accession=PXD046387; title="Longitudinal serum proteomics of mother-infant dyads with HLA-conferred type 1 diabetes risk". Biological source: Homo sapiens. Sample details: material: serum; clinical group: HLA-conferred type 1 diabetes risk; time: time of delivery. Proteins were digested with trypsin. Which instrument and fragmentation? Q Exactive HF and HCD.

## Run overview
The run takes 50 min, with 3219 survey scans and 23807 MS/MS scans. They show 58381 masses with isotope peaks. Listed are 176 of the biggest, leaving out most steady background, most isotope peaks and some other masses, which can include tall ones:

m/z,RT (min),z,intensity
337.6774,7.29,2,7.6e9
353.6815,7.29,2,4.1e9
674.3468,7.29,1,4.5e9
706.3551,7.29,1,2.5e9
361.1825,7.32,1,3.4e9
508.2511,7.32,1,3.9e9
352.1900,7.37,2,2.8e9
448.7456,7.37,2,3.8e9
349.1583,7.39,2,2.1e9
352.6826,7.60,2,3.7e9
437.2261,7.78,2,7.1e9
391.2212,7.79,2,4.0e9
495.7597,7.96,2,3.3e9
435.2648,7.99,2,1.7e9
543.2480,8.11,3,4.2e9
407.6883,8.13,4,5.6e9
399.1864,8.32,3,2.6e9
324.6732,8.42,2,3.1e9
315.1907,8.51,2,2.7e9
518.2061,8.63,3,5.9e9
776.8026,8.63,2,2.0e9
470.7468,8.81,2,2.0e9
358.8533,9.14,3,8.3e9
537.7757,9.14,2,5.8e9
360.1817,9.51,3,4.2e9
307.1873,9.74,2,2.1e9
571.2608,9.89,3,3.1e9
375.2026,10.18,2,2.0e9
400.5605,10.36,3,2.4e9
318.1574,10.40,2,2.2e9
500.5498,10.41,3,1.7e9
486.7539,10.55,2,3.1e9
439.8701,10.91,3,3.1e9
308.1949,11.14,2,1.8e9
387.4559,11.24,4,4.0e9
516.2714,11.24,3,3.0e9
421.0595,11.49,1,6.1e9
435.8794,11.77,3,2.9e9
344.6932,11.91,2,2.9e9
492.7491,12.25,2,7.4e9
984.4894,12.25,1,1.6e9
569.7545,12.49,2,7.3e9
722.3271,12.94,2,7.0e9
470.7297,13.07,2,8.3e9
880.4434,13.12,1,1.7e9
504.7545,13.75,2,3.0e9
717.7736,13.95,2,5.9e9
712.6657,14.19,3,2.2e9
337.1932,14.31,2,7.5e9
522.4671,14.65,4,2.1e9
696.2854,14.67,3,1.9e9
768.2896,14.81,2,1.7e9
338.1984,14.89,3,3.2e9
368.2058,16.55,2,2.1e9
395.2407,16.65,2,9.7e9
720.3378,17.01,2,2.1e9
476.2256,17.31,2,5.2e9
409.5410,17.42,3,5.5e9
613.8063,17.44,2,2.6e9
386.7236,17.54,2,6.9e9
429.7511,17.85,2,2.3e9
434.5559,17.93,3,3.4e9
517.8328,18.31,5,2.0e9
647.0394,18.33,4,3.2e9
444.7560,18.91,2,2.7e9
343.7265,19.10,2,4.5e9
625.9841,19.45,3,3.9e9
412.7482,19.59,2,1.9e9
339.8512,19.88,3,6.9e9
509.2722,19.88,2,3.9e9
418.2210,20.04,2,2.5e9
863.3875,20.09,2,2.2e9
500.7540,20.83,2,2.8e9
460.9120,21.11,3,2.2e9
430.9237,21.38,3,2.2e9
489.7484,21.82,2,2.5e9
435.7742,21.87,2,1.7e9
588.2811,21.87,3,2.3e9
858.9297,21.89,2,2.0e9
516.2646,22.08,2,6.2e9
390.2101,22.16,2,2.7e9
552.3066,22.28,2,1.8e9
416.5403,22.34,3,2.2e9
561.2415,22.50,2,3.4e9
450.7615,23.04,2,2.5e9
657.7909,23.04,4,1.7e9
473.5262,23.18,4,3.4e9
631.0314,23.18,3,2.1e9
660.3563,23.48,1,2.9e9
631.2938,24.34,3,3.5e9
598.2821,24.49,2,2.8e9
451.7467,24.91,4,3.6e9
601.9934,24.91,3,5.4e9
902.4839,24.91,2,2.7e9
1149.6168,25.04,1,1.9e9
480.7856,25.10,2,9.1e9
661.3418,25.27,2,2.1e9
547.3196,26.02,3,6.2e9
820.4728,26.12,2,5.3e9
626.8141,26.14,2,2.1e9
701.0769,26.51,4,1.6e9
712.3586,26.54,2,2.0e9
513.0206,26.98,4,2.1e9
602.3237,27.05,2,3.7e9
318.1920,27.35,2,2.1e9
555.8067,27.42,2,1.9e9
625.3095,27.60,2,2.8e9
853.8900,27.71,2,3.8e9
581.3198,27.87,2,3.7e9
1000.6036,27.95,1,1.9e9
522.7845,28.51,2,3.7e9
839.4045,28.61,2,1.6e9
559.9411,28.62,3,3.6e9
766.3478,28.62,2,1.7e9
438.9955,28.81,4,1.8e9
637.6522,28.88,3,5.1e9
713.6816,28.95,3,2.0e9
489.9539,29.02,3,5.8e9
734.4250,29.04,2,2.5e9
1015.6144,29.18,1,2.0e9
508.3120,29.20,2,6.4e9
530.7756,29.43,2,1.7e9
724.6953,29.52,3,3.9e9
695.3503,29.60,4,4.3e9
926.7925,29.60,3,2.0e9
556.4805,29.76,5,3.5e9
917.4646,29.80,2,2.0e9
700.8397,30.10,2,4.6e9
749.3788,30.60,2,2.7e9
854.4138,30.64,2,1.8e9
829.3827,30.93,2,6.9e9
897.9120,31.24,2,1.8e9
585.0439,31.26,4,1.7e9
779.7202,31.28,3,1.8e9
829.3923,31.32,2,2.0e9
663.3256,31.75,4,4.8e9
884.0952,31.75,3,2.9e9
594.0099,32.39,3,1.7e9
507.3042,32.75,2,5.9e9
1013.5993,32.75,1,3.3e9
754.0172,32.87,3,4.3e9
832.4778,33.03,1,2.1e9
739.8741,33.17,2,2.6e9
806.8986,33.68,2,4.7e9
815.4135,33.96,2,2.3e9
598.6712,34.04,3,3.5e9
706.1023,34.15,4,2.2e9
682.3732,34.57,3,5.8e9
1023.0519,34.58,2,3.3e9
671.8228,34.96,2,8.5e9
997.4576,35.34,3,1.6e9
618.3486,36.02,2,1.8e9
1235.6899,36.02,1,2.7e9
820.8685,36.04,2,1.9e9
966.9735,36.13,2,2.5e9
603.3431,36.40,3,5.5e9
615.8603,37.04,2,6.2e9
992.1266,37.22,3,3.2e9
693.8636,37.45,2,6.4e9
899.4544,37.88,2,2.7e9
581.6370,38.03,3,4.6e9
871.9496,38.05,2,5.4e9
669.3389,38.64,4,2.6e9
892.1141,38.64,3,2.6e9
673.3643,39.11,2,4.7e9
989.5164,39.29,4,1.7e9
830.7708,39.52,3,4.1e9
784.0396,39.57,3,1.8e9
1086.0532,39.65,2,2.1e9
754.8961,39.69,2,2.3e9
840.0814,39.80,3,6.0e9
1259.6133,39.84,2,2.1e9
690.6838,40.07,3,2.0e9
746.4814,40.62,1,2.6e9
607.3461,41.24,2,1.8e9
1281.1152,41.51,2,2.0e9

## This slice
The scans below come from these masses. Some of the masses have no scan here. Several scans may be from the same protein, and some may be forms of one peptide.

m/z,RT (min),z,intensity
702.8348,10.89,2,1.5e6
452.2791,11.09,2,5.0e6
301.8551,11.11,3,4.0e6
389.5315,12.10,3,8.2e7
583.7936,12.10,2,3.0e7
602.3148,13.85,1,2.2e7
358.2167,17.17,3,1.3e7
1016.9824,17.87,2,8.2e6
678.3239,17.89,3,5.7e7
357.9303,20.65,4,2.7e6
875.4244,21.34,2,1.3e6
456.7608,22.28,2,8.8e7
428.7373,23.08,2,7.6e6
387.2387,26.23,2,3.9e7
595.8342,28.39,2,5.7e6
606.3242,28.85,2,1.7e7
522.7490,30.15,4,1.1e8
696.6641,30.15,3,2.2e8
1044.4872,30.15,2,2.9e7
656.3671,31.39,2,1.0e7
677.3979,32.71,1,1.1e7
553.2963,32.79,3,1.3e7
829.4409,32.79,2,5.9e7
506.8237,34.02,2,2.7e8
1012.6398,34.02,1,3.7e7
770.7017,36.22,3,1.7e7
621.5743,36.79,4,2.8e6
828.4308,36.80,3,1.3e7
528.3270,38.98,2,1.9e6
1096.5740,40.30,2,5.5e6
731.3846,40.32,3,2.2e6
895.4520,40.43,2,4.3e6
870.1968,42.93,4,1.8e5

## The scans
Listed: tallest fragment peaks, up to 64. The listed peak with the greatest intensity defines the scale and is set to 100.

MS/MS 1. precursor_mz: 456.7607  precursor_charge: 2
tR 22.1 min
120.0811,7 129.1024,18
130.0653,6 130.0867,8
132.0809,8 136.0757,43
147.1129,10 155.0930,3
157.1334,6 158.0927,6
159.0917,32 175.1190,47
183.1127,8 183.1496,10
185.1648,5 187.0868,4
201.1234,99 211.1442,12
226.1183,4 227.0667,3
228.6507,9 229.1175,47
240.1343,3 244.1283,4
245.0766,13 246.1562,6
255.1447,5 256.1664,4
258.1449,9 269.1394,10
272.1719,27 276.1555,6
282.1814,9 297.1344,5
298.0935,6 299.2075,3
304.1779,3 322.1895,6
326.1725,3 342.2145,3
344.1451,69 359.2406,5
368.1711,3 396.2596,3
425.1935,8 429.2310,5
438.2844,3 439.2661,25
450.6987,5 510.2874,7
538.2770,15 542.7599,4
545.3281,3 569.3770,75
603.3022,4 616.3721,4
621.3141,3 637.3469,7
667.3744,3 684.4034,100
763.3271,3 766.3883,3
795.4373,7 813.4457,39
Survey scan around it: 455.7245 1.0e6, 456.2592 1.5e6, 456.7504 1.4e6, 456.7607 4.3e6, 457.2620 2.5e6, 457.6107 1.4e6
Fragment annotation: 158.0927 y1-NH3 | 175.1190 y1 | 183.1496 internal IP-CO | 201.1234 a2 | 211.1442 internal IP | 227.0667 internal ED-H2O | 228.6507 y4²⁺ | 229.1175 b2 | 245.0766 internal ED | 246.1562 y2 | 282.1814 internal PLA | 326.1725 internal DIP | 342.2145 y3-NH3 | 344.1451 b3 | 359.2406 y3 | 438.2844 y4-H2O | 439.2661 y4-NH3 | 569.3770 y5 | 684.4034 y6 | 795.4373 y7-H2O | 813.4457 y7
Leading candidate: VEDIPLAR, 0.99

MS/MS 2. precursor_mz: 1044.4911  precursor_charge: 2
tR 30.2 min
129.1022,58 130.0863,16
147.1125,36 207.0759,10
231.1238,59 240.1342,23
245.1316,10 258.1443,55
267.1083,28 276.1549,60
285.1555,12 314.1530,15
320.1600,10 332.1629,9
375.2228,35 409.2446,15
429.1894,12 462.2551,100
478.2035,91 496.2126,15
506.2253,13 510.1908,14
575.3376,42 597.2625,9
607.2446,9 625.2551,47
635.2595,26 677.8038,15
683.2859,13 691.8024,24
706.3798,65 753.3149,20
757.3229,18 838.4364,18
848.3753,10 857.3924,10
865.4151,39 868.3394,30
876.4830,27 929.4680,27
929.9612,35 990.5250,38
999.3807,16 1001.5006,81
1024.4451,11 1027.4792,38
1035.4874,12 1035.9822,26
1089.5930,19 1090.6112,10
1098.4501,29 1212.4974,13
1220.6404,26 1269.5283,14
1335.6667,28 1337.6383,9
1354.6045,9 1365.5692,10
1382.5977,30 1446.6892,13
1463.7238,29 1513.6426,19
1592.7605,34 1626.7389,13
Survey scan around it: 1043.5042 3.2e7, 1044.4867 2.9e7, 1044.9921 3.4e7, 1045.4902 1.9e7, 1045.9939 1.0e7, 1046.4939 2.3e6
Fragment annotation: 129.1022 y1-H2O | 130.0863 y1-NH3 | 147.1125 y1 | 245.1316 internal IM | 258.1443 y2-H2O | 267.1083 internal HE | 276.1549 y2 | 285.1555 internal NGI | 314.1530 internal MLS-H2O | 332.1629 internal MLS | 375.2228 y3 | 462.2551 y4 | 478.2035 b4-H2O | 496.2126 b4 | 510.1908 internal HEQD | 575.3376 y5 | 597.2625 a5 | 607.2446 b5-H2O | 625.2551 b5 | 635.2595 b11²⁺ | 683.2859 b12-NH3²⁺ | 691.8024 b12²⁺ | 706.3798 y6 | 753.3149 b6 | 757.3229 b13²⁺ | 848.3753 b15-H2O²⁺ | 865.4151 y15²⁺ | 868.3394 b7 | 876.4830 y8 | 929.4680 y16²⁺ | 990.5250 y9 | 999.3807 b8 | 1035.4874 parent-H2O²⁺ | 1035.9822 parent-NH3²⁺ | 1089.5930 y10 | 1098.4501 b9 | 1212.4974 b10 | 1220.6404 y11 | 1269.5283 b11 | 1335.6667 y12 | 1354.6045 a12 | 1365.5692 b12-NH3 | 1382.5977 b12 | 1446.6892 y13-NH3 | 1463.7238 y13 | 1513.6426 b13 | 1592.7605 y14 | 1626.7389 b14
Leading candidate: DDKHEQDMVNGIMLSVEK, 0.99

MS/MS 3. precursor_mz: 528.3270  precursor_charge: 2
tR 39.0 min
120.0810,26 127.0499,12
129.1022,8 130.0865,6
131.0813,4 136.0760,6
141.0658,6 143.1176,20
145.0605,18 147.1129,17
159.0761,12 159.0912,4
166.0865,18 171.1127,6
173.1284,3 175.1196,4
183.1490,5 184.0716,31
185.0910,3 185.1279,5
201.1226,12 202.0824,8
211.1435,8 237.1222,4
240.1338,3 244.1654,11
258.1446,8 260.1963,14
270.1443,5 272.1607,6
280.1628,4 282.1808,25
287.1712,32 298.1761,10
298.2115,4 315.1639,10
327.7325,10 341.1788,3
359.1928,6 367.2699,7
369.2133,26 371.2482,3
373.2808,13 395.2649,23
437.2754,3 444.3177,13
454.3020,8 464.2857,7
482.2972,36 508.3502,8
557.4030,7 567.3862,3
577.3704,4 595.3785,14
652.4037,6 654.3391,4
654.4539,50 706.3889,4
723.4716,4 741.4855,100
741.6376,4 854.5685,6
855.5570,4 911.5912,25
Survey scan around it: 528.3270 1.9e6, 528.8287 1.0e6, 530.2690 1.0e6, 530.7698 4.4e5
Fragment annotation: 129.1022 y1-H2O | 130.0865 y1-NH3 | 143.1176 internal GI-CO | 145.0605 b1 | 147.1129 y1 | 171.1127 internal GI | 173.1284 internal IS-CO | 183.1490 internal PL-CO | 184.0716 b2-H2O | 185.0910 internal SP | 185.1279 internal LA | 201.1226 internal IS | 202.0824 b2 | 211.1435 internal PL | 240.1338 internal GIS-H2O | 258.1446 internal GIS | 260.1963 y2 | 280.1628 internal ISP-H2O | 282.1808 internal PLA | 287.1712 a3 | 298.1761 internal ISP | 298.2115 internal LAL | 315.1639 b3 | 327.7325 y6²⁺ | 369.2133 internal SPLA | 371.2482 y7²⁺ | 373.2808 y3 | 395.2649 internal PLAL | 444.3177 y4 | 508.3502 internal PLALI | 557.4030 y5 | 654.4539 y6 | 723.4716 y7-H2O | 741.4855 y7 | 854.5685 y8 | 911.5912 y9
Leading candidate: [+43.0058]-TGISPLALIK, 0.85; anything else, 0.15

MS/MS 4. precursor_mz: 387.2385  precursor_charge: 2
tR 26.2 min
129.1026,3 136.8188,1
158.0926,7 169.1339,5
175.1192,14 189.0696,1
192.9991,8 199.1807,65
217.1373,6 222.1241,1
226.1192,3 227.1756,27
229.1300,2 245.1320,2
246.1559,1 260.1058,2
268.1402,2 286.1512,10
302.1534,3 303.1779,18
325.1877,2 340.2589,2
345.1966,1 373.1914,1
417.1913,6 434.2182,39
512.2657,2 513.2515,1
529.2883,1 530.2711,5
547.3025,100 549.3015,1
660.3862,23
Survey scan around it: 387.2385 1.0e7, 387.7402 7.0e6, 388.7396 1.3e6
Fragment annotation: 158.0926 y1-NH3 | 175.1192 y1 | 189.0696 internal MG | 199.1807 a2 | 217.1373 internal LM-CO | 227.1756 b2 | 229.1300 y2-NH3 | 245.1320 internal LM | 246.1559 y2 | 260.1058 internal MGA | 286.1512 y3-NH3 | 302.1534 internal LMG | 303.1779 y3 | 340.2589 b3 | 373.1914 internal LMGA | 417.1913 y4-NH3 | 434.2182 y4 | 530.2711 y5-NH3 | 547.3025 y5 | 660.3862 y6
Leading candidate: LLLMGAR, 0.99

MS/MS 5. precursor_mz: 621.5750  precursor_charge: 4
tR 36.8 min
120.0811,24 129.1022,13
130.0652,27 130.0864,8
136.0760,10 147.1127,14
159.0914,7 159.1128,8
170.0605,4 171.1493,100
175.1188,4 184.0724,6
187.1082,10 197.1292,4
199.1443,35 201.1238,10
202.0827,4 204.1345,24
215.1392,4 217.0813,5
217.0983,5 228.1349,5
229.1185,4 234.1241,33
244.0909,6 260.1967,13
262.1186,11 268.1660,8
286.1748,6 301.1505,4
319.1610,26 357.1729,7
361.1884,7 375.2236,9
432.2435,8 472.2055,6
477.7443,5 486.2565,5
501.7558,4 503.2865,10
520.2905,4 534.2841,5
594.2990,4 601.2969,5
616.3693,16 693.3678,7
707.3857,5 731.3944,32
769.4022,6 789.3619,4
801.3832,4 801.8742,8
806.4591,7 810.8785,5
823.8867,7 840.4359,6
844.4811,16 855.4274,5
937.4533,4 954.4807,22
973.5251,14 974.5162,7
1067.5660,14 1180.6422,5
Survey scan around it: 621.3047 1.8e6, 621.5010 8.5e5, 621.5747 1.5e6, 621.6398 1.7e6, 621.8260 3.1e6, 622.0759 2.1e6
Fragment annotation: 120.0811 imm(F) | 129.1022 y1-H2O | 130.0864 y1-NH3 | 147.1127 y1 | 234.1241 a2 | 260.1967 y2 | 262.1186 b2 | 361.1884 b3 | 375.2236 y3 | 472.2055 internal DIQD | 477.7443 b9²⁺ | 486.2565 y4-NH3 | 503.2865 y4 | 534.2841 b10²⁺ | 616.3693 y5 | 731.3944 y6 | 769.4022 b7 | 840.4359 b8 | 844.4811 y7 | 937.4533 b9-NH3 | 954.4807 b9 | 973.5251 y8 | 974.5162 y17-NH3²⁺ | 1067.5660 b10 | 1180.6422 b11
Leading candidate: NFVASHIANILNSEELDIQDLK, 0.99

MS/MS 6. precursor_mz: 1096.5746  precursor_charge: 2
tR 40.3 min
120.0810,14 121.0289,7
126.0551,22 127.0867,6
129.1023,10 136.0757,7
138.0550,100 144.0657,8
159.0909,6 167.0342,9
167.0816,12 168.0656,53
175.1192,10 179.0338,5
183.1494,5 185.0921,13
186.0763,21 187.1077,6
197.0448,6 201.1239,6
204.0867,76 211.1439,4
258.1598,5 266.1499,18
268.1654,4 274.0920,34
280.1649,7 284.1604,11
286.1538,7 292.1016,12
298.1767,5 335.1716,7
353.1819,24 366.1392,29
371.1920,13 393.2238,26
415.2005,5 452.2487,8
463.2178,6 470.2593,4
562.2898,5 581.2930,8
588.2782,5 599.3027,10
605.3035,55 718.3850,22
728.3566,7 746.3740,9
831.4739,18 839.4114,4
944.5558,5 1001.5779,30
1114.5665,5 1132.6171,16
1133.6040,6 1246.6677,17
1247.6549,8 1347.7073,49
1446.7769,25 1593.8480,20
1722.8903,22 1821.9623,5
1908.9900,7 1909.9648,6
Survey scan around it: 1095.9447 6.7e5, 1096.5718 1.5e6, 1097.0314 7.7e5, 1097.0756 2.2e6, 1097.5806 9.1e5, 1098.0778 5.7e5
Fragment annotation: 120.0810 imm(F) | 167.0816 b2-H2O | 175.1192 y1 | 183.1494 internal IP-CO | 185.0921 b2 | 187.1077 internal SV | 201.1239 internal VT | 211.1439 internal IP | 266.1499 b3-H2O | 284.1604 b3 | 353.1819 b4-H2O | 371.1920 b4 | 393.2238 y3 | 452.2487 b5-H2O | 463.2178 internal SVEF | 470.2593 b5 | 581.2930 b6-H2O | 588.2782 y5-NH3 | 599.3027 b6 | 605.3035 y5 | 718.3850 y6 | 728.3566 b7-H2O | 746.3740 b7 | 831.4739 y7 | 944.5558 y8 | 1001.5779 y9 | 1132.6171 y10 | 1246.6677 y11 | 1347.7073 y12 | 1446.7769 y13 | 1593.8480 y14 | 1722.8903 y15 | 1821.9623 y16 | 1908.9900 y17
Leading candidate: PSVSVEFVTNMGIIIPDFAR, 0.99

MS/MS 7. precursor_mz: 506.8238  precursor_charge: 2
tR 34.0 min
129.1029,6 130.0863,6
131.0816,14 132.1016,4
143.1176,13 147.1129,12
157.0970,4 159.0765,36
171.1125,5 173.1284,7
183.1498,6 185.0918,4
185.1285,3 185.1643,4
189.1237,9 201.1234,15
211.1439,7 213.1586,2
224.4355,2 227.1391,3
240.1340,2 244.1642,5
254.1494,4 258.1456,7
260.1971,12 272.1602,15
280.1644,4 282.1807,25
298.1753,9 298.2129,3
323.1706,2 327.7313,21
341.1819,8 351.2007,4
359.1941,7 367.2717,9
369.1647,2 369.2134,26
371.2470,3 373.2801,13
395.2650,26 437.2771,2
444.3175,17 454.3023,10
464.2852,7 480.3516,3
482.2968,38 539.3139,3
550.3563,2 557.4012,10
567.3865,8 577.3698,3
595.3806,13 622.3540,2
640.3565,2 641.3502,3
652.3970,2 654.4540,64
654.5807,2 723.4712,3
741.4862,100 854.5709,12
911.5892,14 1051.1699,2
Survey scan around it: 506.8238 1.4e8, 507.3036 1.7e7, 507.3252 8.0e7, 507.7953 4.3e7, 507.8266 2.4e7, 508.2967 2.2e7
Against scan 3, this peptide measures about 43.01 Da lighter. The peaks in common include scan 3's y4, y5, y6, y6²⁺, y7, y7²⁺, y8 and y9. Moved by the same mass: scan 3's b2 to 159.0765, b3 to 272.1602.
Fragment annotation: 129.1029 y1-H2O | 130.0863 y1-NH3 | 131.0816 a2 | 143.1176 internal GI-CO | 147.1129 y1 | 157.0970 internal SP-CO | 159.0765 b2 | 171.1125 internal GI | 173.1284 internal IS-CO | 183.1498 internal PL-CO | 185.0918 internal SP | 185.1285 internal LA | 201.1234 internal IS | 211.1439 internal PL | 240.1340 internal GIS-H2O | 244.1642 a3 | 254.1494 b3-H2O | 258.1456 internal GIS | 260.1971 y2 | 272.1602 b3 | 280.1644 internal ISP-H2O | 282.1807 internal PLA | 298.1753 internal ISP | 298.2129 internal LAL | 327.7313 y6²⁺ | 341.1819 b4-H2O | 359.1941 b4 | 369.2134 internal SPLA | 371.2470 y7²⁺ | 373.2801 y3 | 395.2650 internal PLAL | 444.3175 y4 | 557.4012 y5 | 622.3540 b7-H2O | 654.4540 y6 | 723.4712 y7-H2O | 741.4862 y7 | 854.5709 y8 | 911.5892 y9
Leading candidate: TGISPLALIK, 0.99

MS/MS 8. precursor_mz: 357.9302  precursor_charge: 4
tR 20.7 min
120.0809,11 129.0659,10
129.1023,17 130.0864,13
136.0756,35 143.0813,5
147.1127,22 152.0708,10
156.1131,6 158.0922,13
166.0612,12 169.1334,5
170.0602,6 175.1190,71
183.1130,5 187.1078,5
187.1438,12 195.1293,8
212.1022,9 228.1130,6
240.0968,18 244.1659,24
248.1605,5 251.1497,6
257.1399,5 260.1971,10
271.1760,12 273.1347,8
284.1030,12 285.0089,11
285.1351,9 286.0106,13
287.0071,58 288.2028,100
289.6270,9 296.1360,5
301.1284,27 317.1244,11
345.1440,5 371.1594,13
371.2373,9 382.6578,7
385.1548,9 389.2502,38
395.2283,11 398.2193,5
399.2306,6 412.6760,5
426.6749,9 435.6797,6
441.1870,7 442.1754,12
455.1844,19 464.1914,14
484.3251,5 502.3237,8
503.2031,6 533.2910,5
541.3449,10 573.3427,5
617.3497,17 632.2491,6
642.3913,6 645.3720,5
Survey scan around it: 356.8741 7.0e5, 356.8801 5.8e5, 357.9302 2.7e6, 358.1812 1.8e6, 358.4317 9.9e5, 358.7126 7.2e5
Fragment annotation: 136.0756 imm(Y) | 158.0922 y1-NH3 | 175.1190 y1 | 195.1293 y3²⁺ | 271.1760 y2-NH3 | 273.1347 a2 | 288.2028 y2 | 296.1360 internal HTG | 301.1284 b2 | 371.2373 y3-H2O | 385.1548 b5²⁺ | 389.2502 y3 | 399.2306 y7²⁺ | 426.6749 b6-H2O²⁺ | 435.6797 b6²⁺ | 455.1844 b7-H2O²⁺ | 464.1914 b7²⁺ | 484.3251 y4-H2O | 503.2031 b3 | 541.3449 y5-H2O | 632.2491 b4 | 642.3913 y6-H2O
Leading candidate: YHW[+15.9949]EHTGLTLR, 0.75; anything else, 0.25

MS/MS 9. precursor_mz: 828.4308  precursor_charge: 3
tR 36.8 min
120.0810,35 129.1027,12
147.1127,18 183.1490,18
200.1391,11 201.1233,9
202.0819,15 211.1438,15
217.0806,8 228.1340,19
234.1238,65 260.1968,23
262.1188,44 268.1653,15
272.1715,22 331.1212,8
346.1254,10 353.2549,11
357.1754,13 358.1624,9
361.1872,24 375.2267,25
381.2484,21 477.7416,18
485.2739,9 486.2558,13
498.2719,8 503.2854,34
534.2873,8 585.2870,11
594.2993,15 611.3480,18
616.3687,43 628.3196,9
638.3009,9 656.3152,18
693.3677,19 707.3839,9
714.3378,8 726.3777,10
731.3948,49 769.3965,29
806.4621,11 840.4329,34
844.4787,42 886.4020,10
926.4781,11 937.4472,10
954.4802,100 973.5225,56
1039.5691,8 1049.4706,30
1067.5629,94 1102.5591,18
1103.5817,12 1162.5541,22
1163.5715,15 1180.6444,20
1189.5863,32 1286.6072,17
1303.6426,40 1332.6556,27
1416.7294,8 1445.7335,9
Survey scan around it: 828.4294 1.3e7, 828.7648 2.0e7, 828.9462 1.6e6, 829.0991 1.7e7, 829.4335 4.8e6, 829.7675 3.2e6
The same neutral mass as scan 5, at another charge and at about the same time. Shared peaks include that scan's y1, y2, y3, y4, y5, y6, y7 and y8.
Fragment annotation: 120.0810 imm(F) | 129.1027 y1-H2O | 147.1127 y1 | 200.1391 internal NI-CO | 202.0819 internal NS | 217.0806 internal SE | 228.1340 internal NI | 234.1238 a2 | 260.1968 y2 | 262.1188 b2 | 346.1254 internal SEE | 357.1754 internal DIQ | 358.1624 internal ELD | 361.1872 b3 | 375.2267 y3 | 477.7416 b9²⁺ | 485.2739 y4-H2O | 486.2558 y4-NH3 | 503.2854 y4 | 534.2873 b10²⁺ | 616.3687 y5 | 628.3196 a6 | 638.3009 b6-H2O | 656.3152 b6 | 731.3948 y6 | 769.3965 b7 | 840.4329 b8 | 844.4787 y7 | 937.4472 b9-NH3 | 954.4802 b9 | 973.5225 y8 | 1039.5691 a10 | 1067.5629 b10 | 1102.5591 y9 | 1180.6444 b11 | 1189.5863 y10 | 1286.6072 y11-NH3 | 1303.6426 y11 | 1416.7294 y12
Leading candidate: NFVASHIANILNSEELDIQDLK, 0.99

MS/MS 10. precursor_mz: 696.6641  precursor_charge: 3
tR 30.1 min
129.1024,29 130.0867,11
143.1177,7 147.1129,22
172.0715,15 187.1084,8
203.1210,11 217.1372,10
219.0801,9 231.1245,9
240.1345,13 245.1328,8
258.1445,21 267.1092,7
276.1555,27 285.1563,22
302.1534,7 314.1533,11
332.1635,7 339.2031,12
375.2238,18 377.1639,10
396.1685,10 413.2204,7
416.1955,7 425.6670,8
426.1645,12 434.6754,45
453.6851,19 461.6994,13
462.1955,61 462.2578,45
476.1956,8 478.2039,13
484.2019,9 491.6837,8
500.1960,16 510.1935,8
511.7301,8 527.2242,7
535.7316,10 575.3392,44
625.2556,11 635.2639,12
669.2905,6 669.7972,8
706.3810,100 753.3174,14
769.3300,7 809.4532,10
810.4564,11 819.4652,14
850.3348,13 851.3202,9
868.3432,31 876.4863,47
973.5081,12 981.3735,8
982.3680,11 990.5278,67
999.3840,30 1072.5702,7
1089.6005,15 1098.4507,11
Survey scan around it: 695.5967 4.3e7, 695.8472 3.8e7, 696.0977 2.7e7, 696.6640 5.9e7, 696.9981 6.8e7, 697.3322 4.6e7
Same neutral mass as scan 2, in a different charge state and at about the same time. The peaks in common include that scan's y2, y3, y4, y5, y6, y8, y9 and y10.
Fragment annotation: 129.1024 y1-H2O | 130.0867 y1-NH3 | 147.1129 y1 | 172.0715 internal NG | 187.1084 internal SV | 217.1372 internal IM-CO | 245.1328 internal IM | 258.1445 y2-H2O | 267.1092 internal HE | 276.1555 y2 | 285.1563 internal NGI | 302.1534 internal GIM | 314.1533 internal MLS-H2O | 332.1635 internal MLS | 375.2238 y3 | 377.1639 b6²⁺ | 416.1955 internal NGIM | 425.6670 b7-H2O²⁺ | 426.1645 b7-NH3²⁺ | 434.6754 b7²⁺ | 462.2578 y4 | 478.2039 b4-H2O | 491.6837 b8-NH3²⁺ | 500.1960 b8²⁺ | 510.1935 internal HEQD | 575.3392 y5 | 625.2556 b5 | 635.2639 b11²⁺ | 706.3810 y6 | 753.3174 b6 | 819.4652 y7 | 850.3348 b7-H2O | 851.3202 b7-NH3 | 868.3432 b7 | 876.4863 y8 | 973.5081 y9-NH3 | 981.3735 b8-H2O | 990.5278 y9 | 999.3840 b8 | 1072.5702 y10-NH3 | 1089.6005 y10 | 1098.4507 b9
Leading candidate: DDKHEQDMVNGIMLSVEK, 0.99

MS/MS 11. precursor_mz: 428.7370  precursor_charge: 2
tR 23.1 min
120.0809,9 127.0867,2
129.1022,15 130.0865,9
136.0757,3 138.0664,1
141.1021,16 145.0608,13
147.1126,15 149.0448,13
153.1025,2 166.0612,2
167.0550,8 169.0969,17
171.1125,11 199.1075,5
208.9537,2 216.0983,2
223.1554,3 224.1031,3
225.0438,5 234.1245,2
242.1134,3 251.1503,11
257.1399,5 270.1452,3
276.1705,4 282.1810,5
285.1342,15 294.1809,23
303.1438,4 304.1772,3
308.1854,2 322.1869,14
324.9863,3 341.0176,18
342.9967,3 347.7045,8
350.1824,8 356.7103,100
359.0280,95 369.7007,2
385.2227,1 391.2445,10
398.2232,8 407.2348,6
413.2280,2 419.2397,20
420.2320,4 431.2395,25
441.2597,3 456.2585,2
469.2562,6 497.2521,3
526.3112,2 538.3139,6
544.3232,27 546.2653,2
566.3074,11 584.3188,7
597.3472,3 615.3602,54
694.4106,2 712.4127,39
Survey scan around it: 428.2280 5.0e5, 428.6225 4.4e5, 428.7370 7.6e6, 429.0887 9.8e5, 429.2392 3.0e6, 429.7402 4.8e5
Fragment annotation: 120.0809 imm(F) | 129.1022 y1-H2O | 130.0865 y1-NH3 | 141.1021 internal PA-CO | 145.0608 b1 | 147.1126 y1 | 169.0969 internal PA | 223.1554 internal LH-CO | 224.1031 b2-H2O | 242.1134 b2 | 251.1503 internal LH | 257.1399 internal HF-CO | 276.1705 y2-H2O | 282.1810 internal PAL | 285.1342 internal HF | 294.1809 y2 | 308.1854 y5²⁺ | 322.1869 internal ALH | 356.7103 y6²⁺ | 413.2280 y3-H2O | 419.2397 internal PALH | 431.2395 y3 | 469.2562 internal ALHF | 526.3112 y4-H2O | 544.3232 y4 | 566.3074 internal PALHF | 615.3602 y5 | 712.4127 y6
Leading candidate: [+43.0058]-TPALHFK, 0.85; anything else, 0.15

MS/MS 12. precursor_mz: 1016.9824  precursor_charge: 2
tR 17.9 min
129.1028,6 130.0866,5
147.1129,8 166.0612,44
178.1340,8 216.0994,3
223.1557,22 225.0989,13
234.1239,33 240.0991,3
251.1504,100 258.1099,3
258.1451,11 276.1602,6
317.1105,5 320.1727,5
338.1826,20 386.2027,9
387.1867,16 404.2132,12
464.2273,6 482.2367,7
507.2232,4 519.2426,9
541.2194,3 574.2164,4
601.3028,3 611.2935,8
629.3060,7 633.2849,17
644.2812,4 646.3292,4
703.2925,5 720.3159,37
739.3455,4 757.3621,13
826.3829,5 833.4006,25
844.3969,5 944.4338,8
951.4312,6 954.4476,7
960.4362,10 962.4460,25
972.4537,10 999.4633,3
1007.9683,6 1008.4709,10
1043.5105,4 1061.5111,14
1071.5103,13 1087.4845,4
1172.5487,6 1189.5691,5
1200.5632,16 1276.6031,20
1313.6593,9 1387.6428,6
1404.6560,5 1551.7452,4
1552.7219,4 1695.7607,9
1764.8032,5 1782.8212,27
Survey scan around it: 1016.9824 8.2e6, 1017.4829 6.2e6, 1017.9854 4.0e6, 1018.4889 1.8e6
Fragment annotation: 129.1028 y1-H2O | 130.0866 y1-NH3 | 147.1129 y1 | 216.0994 internal QS | 223.1557 a2 | 225.0989 internal HS | 240.0991 internal QE-H2O | 251.1504 b2 | 258.1099 internal QE | 258.1451 y2-H2O | 317.1105 internal SND | 320.1727 b3-H2O | 338.1826 b3 | 386.2027 y3-H2O | 387.1867 y3-NH3 | 404.2132 y3 | 464.2273 b5-H2O | 482.2367 b5 | 519.2426 y4 | 611.2935 b6-H2O | 629.3060 b6 | 633.2849 y5 | 703.2925 y6-NH3 | 720.3159 y6 | 739.3455 b7-H2O | 757.3621 b7 | 826.3829 b8-H2O | 833.4006 y7 | 844.3969 b8 | 944.4338 y8-H2O | 951.4312 y17-H2O²⁺ | 954.4476 b9-H2O | 960.4362 y17²⁺ | 962.4460 y8 | 972.4537 b9 | 1007.9683 parent-H2O²⁺ | 1008.4709 parent-NH3²⁺ | 1043.5105 y9-H2O | 1061.5111 y9 | 1071.5103 b10 | 1172.5487 y10-NH3 | 1189.5691 y10 | 1200.5632 b11 | 1276.6031 y11 | 1313.6593 b12 | 1387.6428 y12-NH3 | 1404.6560 y12 | 1551.7452 y13 | 1764.8032 y16-H2O | 1782.8212 y16
Leading candidate: IHSGSFQSQVELSNDQEK, 0.99

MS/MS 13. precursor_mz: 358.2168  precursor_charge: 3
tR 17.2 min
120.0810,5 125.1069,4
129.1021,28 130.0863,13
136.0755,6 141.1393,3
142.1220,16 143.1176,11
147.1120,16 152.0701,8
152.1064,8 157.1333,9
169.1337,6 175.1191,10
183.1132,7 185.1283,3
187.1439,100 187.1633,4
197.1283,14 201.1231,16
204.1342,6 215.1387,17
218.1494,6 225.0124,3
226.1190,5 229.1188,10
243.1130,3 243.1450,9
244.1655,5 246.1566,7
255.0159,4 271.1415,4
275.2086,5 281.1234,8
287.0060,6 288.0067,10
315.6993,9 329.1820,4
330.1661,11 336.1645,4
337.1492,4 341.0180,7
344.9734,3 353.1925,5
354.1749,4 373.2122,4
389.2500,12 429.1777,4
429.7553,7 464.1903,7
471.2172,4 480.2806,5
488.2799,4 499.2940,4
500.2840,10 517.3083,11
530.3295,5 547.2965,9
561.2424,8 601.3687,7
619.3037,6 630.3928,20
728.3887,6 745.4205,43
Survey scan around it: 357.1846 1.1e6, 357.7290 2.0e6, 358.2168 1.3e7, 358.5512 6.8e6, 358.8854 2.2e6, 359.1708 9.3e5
Fragment annotation: 129.1021 y1-H2O | 130.0863 y1-NH3 | 147.1120 y1 | 187.1439 a2 | 197.1283 b2-H2O | 201.1231 internal LD-CO | 215.1387 b2 | 229.1188 internal LD | 243.1450 internal NK | 275.2086 y2 | 315.6993 y5²⁺ | 330.1661 internal TLD | 373.2122 y6²⁺ | 389.2500 y3 | 429.7553 y7²⁺ | 471.2172 internal DIQN | 480.2806 y8²⁺ | 499.2940 y4-H2O | 500.2840 y4-NH3 | 517.3083 y4 | 630.3928 y5 | 728.3887 y6-NH3 | 745.4205 y6
Leading candidate: LTLDIQNKK, 0.99

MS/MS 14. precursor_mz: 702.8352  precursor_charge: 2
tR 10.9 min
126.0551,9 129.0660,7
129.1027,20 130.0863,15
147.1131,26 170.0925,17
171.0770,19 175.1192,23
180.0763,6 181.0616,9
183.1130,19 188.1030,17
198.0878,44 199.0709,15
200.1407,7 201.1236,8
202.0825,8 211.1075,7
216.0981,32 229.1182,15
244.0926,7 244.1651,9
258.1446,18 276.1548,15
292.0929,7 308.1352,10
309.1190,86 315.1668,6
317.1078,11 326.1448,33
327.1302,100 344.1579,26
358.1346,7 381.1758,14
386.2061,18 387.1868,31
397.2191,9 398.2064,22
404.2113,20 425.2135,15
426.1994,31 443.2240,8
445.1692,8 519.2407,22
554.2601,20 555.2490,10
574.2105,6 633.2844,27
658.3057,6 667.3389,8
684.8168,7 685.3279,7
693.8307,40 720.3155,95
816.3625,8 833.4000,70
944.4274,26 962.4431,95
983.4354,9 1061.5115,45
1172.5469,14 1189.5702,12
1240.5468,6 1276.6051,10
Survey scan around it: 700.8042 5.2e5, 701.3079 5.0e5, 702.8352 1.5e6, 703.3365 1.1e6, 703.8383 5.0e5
Compared with scan 12, this peptide measures about 628.29 Da lighter. The peaks in common include that scan's y4, y5, y6, y7, y8, y9, y10 and y11. Moved by the same mass: that scan's b8 to 216.0981 (b2 here), b9 to 344.1579 (b3 here), b10 to 443.2240 (b4 here).
Fragment annotation: 129.1027 y1-H2O | 130.0863 y1-NH3 | 147.1131 y1 | 183.1130 internal LS-H2O | 188.1030 a2 | 198.0878 b2-H2O | 199.0709 b2-NH3 | 201.1236 internal LS | 202.0825 internal SN | 211.1075 internal VE-H2O | 216.0981 b2 | 229.1182 internal VE | 244.0926 internal DQ | 258.1446 y2-H2O | 276.1548 y2 | 315.1668 internal SQV | 317.1078 internal SND | 326.1448 b3-H2O | 327.1302 b3-NH3 | 344.1579 b3 | 358.1346 internal NDQ | 386.2061 y3-H2O | 387.1868 y3-NH3 | 404.2113 y3 | 425.2135 b4-H2O | 426.1994 b4-NH3 | 443.2240 b4 | 445.1692 internal SNDQ | 519.2407 y4 | 554.2601 b5-H2O | 633.2844 y5 | 667.3389 b6-H2O | 693.8307 parent-H2O²⁺ | 720.3155 y6 | 833.4000 y7 | 944.4274 y8-H2O | 962.4431 y8 | 983.4354 b9-H2O | 1061.5115 y9 | 1172.5469 y10-NH3 | 1189.5702 y10 | 1240.5468 b11-H2O | 1276.6051 y11
Leading candidate: QSQVELSNDQEK, 0.99

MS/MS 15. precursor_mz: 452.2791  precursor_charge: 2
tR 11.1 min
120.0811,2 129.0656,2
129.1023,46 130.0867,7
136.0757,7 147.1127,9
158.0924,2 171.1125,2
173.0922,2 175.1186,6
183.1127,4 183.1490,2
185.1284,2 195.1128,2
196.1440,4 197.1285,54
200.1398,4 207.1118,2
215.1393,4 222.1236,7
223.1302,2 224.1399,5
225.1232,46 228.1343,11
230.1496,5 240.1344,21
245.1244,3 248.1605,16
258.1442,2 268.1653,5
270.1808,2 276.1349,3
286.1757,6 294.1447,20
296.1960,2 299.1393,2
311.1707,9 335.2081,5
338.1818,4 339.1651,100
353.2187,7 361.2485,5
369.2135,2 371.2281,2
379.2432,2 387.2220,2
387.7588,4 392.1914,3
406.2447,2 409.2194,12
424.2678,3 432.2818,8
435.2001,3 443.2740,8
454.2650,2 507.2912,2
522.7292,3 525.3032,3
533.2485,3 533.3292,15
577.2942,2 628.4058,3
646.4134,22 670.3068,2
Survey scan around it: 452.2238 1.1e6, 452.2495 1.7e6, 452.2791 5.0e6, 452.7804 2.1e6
Fragment annotation: 129.1023 y1-H2O | 130.0867 y1-NH3 | 147.1127 y1 | 230.1496 a2 | 240.1344 b2-H2O | 248.1605 y2 | 258.1442 b2 | 268.1653 internal LTA-H2O | 286.1757 internal LTA | 353.2187 b3-H2O | 361.2485 y3 | 371.2281 b3 | 379.2432 y7-NH3²⁺ | 387.2220 internal TALT | 387.7588 y7²⁺ | 432.2818 y4 | 443.2740 parent-H2O²⁺ | 454.2650 b4-H2O | 525.3032 b5-H2O | 533.3292 y5 | 628.4058 y6-H2O | 646.4134 y6
Leading candidate: EKLTALTK, 0.99

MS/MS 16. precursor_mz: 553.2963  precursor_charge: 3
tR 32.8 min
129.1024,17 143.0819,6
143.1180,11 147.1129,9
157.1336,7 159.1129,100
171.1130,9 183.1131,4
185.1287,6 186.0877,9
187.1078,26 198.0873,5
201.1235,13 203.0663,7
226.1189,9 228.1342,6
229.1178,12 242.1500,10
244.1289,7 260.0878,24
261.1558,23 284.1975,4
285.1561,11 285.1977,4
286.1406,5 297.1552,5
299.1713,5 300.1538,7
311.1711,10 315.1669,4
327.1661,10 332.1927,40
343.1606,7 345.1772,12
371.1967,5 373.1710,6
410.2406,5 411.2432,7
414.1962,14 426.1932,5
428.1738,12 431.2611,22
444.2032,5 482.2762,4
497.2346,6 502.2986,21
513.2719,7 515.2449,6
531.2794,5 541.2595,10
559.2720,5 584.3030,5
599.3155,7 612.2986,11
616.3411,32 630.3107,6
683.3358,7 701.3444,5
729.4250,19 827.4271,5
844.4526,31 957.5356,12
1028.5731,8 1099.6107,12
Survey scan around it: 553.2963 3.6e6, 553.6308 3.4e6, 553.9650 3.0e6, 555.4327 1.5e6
Fragment annotation: 129.1024 y1-H2O | 143.0819 internal AA | 143.1180 internal GI-CO | 147.1129 y1 | 157.1336 internal IA-CO | 159.1129 a2 | 171.1130 internal GI | 185.1287 internal IA | 186.0877 internal NA | 187.1078 b2 | 201.1235 internal LD-CO | 203.0663 internal SD | 228.1342 internal LN | 229.1178 internal LD | 242.1500 internal GIA | 244.1289 y2-NH3 | 260.0878 internal SDG | 261.1558 y2 | 285.1561 internal NAV | 286.1406 internal DGI | 299.1713 internal LNA | 300.1538 internal ALD | 315.1669 y3-NH3 | 332.1927 y3 | 343.1606 internal DLN | 373.1710 internal SDGI | 414.1962 internal DLNA | 428.1738 b5-H2O | 431.2611 y4 | 502.2986 y5 | 531.2794 a6 | 541.2595 b6-H2O | 559.2720 b6 | 599.3155 y6-NH3 | 612.2986 b7-H2O | 616.3411 y6 | 630.3107 b7 | 683.3358 b8-H2O | 701.3444 b8 | 729.4250 y7 | 827.4271 y8-NH3 | 844.4526 y8 | 957.5356 y9 | 1028.5731 y10 | 1099.6107 y11
Leading candidate: SVSDGIAALDLNAVANK, 0.99

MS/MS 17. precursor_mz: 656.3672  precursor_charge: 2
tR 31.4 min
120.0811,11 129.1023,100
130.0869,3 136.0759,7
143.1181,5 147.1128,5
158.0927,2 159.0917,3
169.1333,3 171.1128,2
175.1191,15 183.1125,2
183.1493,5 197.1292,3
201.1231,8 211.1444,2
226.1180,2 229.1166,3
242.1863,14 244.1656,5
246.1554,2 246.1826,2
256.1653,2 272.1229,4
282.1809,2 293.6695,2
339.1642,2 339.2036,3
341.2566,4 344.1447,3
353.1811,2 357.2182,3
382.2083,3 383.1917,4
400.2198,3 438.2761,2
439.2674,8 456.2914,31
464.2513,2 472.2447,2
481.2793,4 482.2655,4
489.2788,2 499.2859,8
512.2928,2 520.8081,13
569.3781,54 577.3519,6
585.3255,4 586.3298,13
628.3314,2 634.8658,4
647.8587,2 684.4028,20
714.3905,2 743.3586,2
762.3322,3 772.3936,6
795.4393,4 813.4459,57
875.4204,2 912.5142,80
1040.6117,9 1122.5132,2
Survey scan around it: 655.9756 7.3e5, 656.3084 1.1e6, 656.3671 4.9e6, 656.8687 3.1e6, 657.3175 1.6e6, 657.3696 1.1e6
Compared with scan 1, the neutral mass is about 399.21 Da heavier. The peaks in common include scan 1's y1, y2, y5, y6 and y7. Moved by the same mass: scan 1's b2 to 628.3314 (b5 here), b3 to 743.3586 (b6 here).
Fragment annotation: 158.0927 y1-NH3 | 175.1191 y1 | 183.1493 internal IP-CO | 201.1231 internal VE-CO | 211.1444 internal IP | 229.1166 internal VE | 242.1863 internal LK | 246.1554 y2 | 272.1229 b2 | 282.1809 internal PLA | 341.2566 internal LKV | 344.1447 internal VED | 382.2083 b3-H2O | 383.1917 b3-NH3 | 400.2198 b3 | 439.2674 y4-NH3 | 456.2914 y4 | 481.2793 b4-H2O | 482.2655 b4-NH3 | 499.2859 b4 | 512.2928 y9-NH3²⁺ | 520.8081 y9²⁺ | 569.3781 y5 | 577.3519 y10²⁺ | 628.3314 b5 | 647.8587 parent-NH3²⁺ | 684.4028 y6 | 743.3586 b6 | 795.4393 y7-H2O | 813.4459 y7 | 912.5142 y8 | 1040.6117 y9
Leading candidate: [+43.0058]-DLKVEDIPLAR, 0.80; anything else, 0.20

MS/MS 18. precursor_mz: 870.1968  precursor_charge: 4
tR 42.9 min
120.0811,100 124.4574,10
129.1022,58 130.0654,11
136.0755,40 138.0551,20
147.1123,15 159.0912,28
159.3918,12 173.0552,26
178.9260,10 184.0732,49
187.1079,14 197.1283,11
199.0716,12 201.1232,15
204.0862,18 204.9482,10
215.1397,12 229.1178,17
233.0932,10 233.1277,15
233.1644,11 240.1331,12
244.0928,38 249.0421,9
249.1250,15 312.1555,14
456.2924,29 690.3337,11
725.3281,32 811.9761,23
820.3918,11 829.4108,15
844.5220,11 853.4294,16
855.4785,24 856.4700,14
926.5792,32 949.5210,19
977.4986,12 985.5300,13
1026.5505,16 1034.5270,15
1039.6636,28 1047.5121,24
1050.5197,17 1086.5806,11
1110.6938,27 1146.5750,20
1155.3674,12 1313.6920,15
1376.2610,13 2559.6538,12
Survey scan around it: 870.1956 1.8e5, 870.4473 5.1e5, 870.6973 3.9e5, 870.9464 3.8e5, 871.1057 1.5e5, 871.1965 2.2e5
Fragment annotation: 136.0755 imm(Y) | 173.0552 b2 | 233.1644 y6³⁺ | 244.0928 b3 | 456.2924 y4 | 811.9761 y17²⁺ | 855.4785 y18²⁺ | 926.5792 y9 | 949.5210 y20²⁺ | 1039.6636 y10 | 1110.6938 y11 | 1146.5750 b11
Leading candidate: DGAIDLGYDLLMTMAGMSGGPMGLAISAALKPALR, 0.90

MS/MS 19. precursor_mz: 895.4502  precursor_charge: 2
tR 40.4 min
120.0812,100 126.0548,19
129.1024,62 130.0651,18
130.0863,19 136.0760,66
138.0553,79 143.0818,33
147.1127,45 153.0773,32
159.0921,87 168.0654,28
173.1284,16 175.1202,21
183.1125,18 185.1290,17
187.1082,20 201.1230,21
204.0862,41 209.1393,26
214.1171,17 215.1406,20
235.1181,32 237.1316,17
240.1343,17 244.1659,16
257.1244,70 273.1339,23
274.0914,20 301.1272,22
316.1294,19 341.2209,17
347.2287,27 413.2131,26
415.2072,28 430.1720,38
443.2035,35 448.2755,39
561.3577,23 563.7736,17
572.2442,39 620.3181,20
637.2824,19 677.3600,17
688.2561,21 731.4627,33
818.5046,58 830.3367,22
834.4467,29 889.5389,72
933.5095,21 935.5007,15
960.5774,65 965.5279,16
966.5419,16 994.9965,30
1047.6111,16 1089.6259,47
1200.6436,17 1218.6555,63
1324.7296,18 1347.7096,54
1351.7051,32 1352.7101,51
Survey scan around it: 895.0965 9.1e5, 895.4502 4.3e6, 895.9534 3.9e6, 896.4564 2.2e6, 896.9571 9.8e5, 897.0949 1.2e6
Fragment annotation: 129.1024 y1-H2O | 130.0863 y1-NH3 | 143.0818 b1 | 147.1127 y1 | 159.0921 imm(W) | 173.1284 internal SL-CO | 183.1125 internal SL-H2O | 201.1230 internal SL | 215.1406 internal LT | 257.1244 b2 | 273.1339 internal NW-CO | 301.1272 internal NW | 316.1294 internal WE | 347.2287 y3 | 415.2072 a3 | 430.1720 internal NWE | 443.2035 b3 | 448.2755 y4 | 561.3577 y5 | 572.2442 b4 | 731.4627 y7 | 818.5046 y8 | 830.3367 b6 | 889.5389 y9 | 960.5774 y10 | 1089.6259 y11 | 1200.6436 y12-H2O | 1218.6555 y12 | 1347.7096 y13
Leading candidate: [+43.0058]-VNWEEEAASGLLTSLK, 0.90

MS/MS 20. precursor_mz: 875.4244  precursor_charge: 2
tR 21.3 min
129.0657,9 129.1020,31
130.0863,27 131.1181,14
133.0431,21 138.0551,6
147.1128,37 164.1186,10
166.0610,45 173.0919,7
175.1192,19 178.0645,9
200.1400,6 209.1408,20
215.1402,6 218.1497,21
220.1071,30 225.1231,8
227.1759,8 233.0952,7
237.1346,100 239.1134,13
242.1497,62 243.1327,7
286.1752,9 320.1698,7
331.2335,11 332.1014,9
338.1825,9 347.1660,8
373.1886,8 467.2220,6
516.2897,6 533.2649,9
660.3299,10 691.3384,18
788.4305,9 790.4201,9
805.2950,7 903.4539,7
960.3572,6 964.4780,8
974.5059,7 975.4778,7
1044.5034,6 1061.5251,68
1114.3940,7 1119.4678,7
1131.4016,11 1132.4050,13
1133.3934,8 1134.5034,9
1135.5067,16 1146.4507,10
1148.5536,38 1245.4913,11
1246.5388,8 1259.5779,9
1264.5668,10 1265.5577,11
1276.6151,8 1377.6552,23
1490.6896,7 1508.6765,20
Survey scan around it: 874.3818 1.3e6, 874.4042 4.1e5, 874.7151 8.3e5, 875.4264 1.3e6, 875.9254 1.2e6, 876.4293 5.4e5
Fragment annotation: 175.1192 y1 | 225.1231 b2-NH3 | 242.1497 b2 | 347.1660 y3 | 373.1886 b3 | 533.2649 y5 | 691.3384 y7 | 790.4201 y8 | 964.4780 y10 | 1044.5034 y11-NH3 | 1061.5251 y11 | 1148.5536 y12 | 1259.5779 y13-NH3 | 1276.6151 y13 | 1377.6552 y14 | 1490.6896 y15-H2O | 1508.6765 y15
Leading candidate: IQMTQSPSSVSASVGDR, 0.99

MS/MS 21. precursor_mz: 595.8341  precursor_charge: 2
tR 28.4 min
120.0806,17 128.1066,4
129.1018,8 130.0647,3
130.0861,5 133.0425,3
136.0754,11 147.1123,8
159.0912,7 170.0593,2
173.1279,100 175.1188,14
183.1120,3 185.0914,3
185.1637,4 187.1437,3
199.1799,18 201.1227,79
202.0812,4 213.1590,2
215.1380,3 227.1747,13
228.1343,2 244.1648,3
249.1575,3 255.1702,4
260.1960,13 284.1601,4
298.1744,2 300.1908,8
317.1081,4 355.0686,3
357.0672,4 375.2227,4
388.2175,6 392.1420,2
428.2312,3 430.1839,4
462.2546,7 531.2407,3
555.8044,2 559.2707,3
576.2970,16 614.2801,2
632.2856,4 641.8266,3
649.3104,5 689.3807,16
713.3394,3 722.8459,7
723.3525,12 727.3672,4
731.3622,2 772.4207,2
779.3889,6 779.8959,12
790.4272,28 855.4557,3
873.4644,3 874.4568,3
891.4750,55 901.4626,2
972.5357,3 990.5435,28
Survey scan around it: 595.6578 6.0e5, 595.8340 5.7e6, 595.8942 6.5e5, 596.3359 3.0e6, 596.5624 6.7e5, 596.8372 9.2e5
Fragment annotation: 129.1018 y1-H2O | 130.0861 y1-NH3 | 147.1123 y1 | 173.1279 a2 | 183.1120 b2-H2O | 185.1637 internal LV-CO | 187.1437 internal TL-CO | 201.1227 b2 | 202.0812 internal NS | 213.1590 internal LV | 215.1380 internal TL | 228.1343 internal LN | 260.1960 y2 | 300.1908 b3 | 317.1081 internal NSD | 375.2227 y3 | 462.2546 y4 | 559.2707 y5-NH3 | 576.2970 y5 | 689.3807 y6 | 772.4207 y7-H2O | 790.4272 y7 | 873.4644 y8-H2O | 874.4568 y8-NH3 | 891.4750 y8 | 972.5357 y9-H2O | 990.5435 y9
Leading candidate: SLVTTLNSDLK, 0.99

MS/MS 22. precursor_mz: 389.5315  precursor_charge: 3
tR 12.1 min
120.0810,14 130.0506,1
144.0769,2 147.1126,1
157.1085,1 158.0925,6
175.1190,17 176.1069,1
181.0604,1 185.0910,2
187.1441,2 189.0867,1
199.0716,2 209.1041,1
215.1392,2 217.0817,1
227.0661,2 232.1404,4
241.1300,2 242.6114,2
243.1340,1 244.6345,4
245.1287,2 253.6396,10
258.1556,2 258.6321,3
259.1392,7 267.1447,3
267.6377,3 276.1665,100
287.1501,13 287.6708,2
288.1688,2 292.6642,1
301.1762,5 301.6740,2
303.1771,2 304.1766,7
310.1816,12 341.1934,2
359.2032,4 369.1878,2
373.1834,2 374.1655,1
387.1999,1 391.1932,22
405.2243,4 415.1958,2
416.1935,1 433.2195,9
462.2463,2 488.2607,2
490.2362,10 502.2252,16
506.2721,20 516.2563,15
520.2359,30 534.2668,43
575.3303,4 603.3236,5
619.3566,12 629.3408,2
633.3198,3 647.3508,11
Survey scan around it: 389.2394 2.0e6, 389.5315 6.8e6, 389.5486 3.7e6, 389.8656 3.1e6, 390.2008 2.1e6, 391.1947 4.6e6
Fragment annotation: 120.0810 imm(F) | 144.0769 b2-NH3²⁺ | 157.1085 y1-H2O | 158.0925 y1-NH3 | 175.1190 y1 | 187.1441 internal TL-CO | 189.0867 internal DT-CO | 199.0716 internal DT-H2O | 215.1392 internal TL | 217.0817 internal DT | 243.1340 internal LE | 258.1556 y2-H2O | 258.6321 b4-H2O²⁺ | 259.1392 y2-NH3 | 267.6377 b4²⁺ | 276.1665 y2 | 287.1501 b2-NH3 | 304.1766 b2 | 369.1878 internal RET-H2O | 373.1834 y3-H2O | 374.1655 y3-NH3 | 387.1999 internal RET | 391.1932 y3 | 405.2243 a3 | 416.1935 b3-NH3 | 433.2195 b3 | 502.2252 y4-H2O | 506.2721 a4 | 516.2563 b4-H2O | 520.2359 y4 | 534.2668 b4 | 619.3566 a5 | 629.3408 b5-H2O | 633.3198 y5 | 647.3508 b5
Leading candidate: FRETLEDTR, 0.99

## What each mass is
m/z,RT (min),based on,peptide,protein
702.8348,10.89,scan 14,QSQVELSNDQEK,APOB
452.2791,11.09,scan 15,EKLTALTK,APOB
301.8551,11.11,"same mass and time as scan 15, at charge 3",EKLTALTK,APOB
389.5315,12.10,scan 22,FRETLEDTR,APOB
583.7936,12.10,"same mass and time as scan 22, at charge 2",FRETLEDTR,APOB
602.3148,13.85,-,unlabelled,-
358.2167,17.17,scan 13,LTLDIQNKK,APOB
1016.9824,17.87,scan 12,IHSGSFQSQVELSNDQEK,APOB
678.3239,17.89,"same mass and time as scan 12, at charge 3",IHSGSFQSQVELSNDQEK,APOB
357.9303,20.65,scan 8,YHW[+15.9949]EHTGLTLR (uncertain),"APOB, if the peptide is right"
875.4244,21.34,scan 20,IQMTQSPSSVSASVGDR,IGKV1D-12 (or a close relative)
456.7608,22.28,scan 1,VEDIPLAR,APOB
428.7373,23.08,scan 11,[+43.0058]-TPALHFK,APOB
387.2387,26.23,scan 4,LLLMGAR,APOB
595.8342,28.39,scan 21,SLVTTLNSDLK,APOB
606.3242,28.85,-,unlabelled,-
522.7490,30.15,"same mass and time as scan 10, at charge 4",DDKHEQDMVNGIMLSVEK,APOB
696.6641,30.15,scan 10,DDKHEQDMVNGIMLSVEK,APOB
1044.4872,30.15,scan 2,DDKHEQDMVNGIMLSVEK,APOB
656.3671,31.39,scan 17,[+43.0058]-DLKVEDIPLAR (uncertain),"APOB, if the peptide is right"
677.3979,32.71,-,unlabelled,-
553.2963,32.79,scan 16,SVSDGIAALDLNAVANK,APOB
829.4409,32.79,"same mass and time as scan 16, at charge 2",SVSDGIAALDLNAVANK,APOB
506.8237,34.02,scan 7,TGISPLALIK,APOB
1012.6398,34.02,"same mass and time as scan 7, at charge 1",TGISPLALIK,APOB
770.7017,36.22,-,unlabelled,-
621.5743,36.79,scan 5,NFVASHIANILNSEELDIQDLK,APOB
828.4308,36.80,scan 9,NFVASHIANILNSEELDIQDLK,APOB
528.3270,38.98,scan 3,[+43.0058]-TGISPLALIK,APOB
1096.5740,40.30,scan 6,PSVSVEFVTNMGIIIPDFAR,APOB
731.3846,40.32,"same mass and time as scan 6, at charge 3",PSVSVEFVTNMGIIIPDFAR,APOB
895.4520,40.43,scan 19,[+43.0058]-VNWEEEAASGLLTSLK,APOB
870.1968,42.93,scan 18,DGAIDLGYDLLMTMAGMSGGPMGLAISAALKPALR,APOF

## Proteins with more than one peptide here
- Scans 1, 2, 3, 4, 5, 6, 7, 9, 10, 11, 12, 13, 14, 15, 16, 19, 21 and 22: 15 peptides of Apolipoprotein B-100 (APOB, P04114). These scans cover residues 220-229, 591-612, 743-760, 798-804, 877-896, 1092-1100, 1318-1324, 1792-1802, 2140-2147, 2512-2520, 2698-2705, 3639-3656, 3830-3846 and 4056-4071 of its 4563 residues. Scans 8 and 17 may belong here too.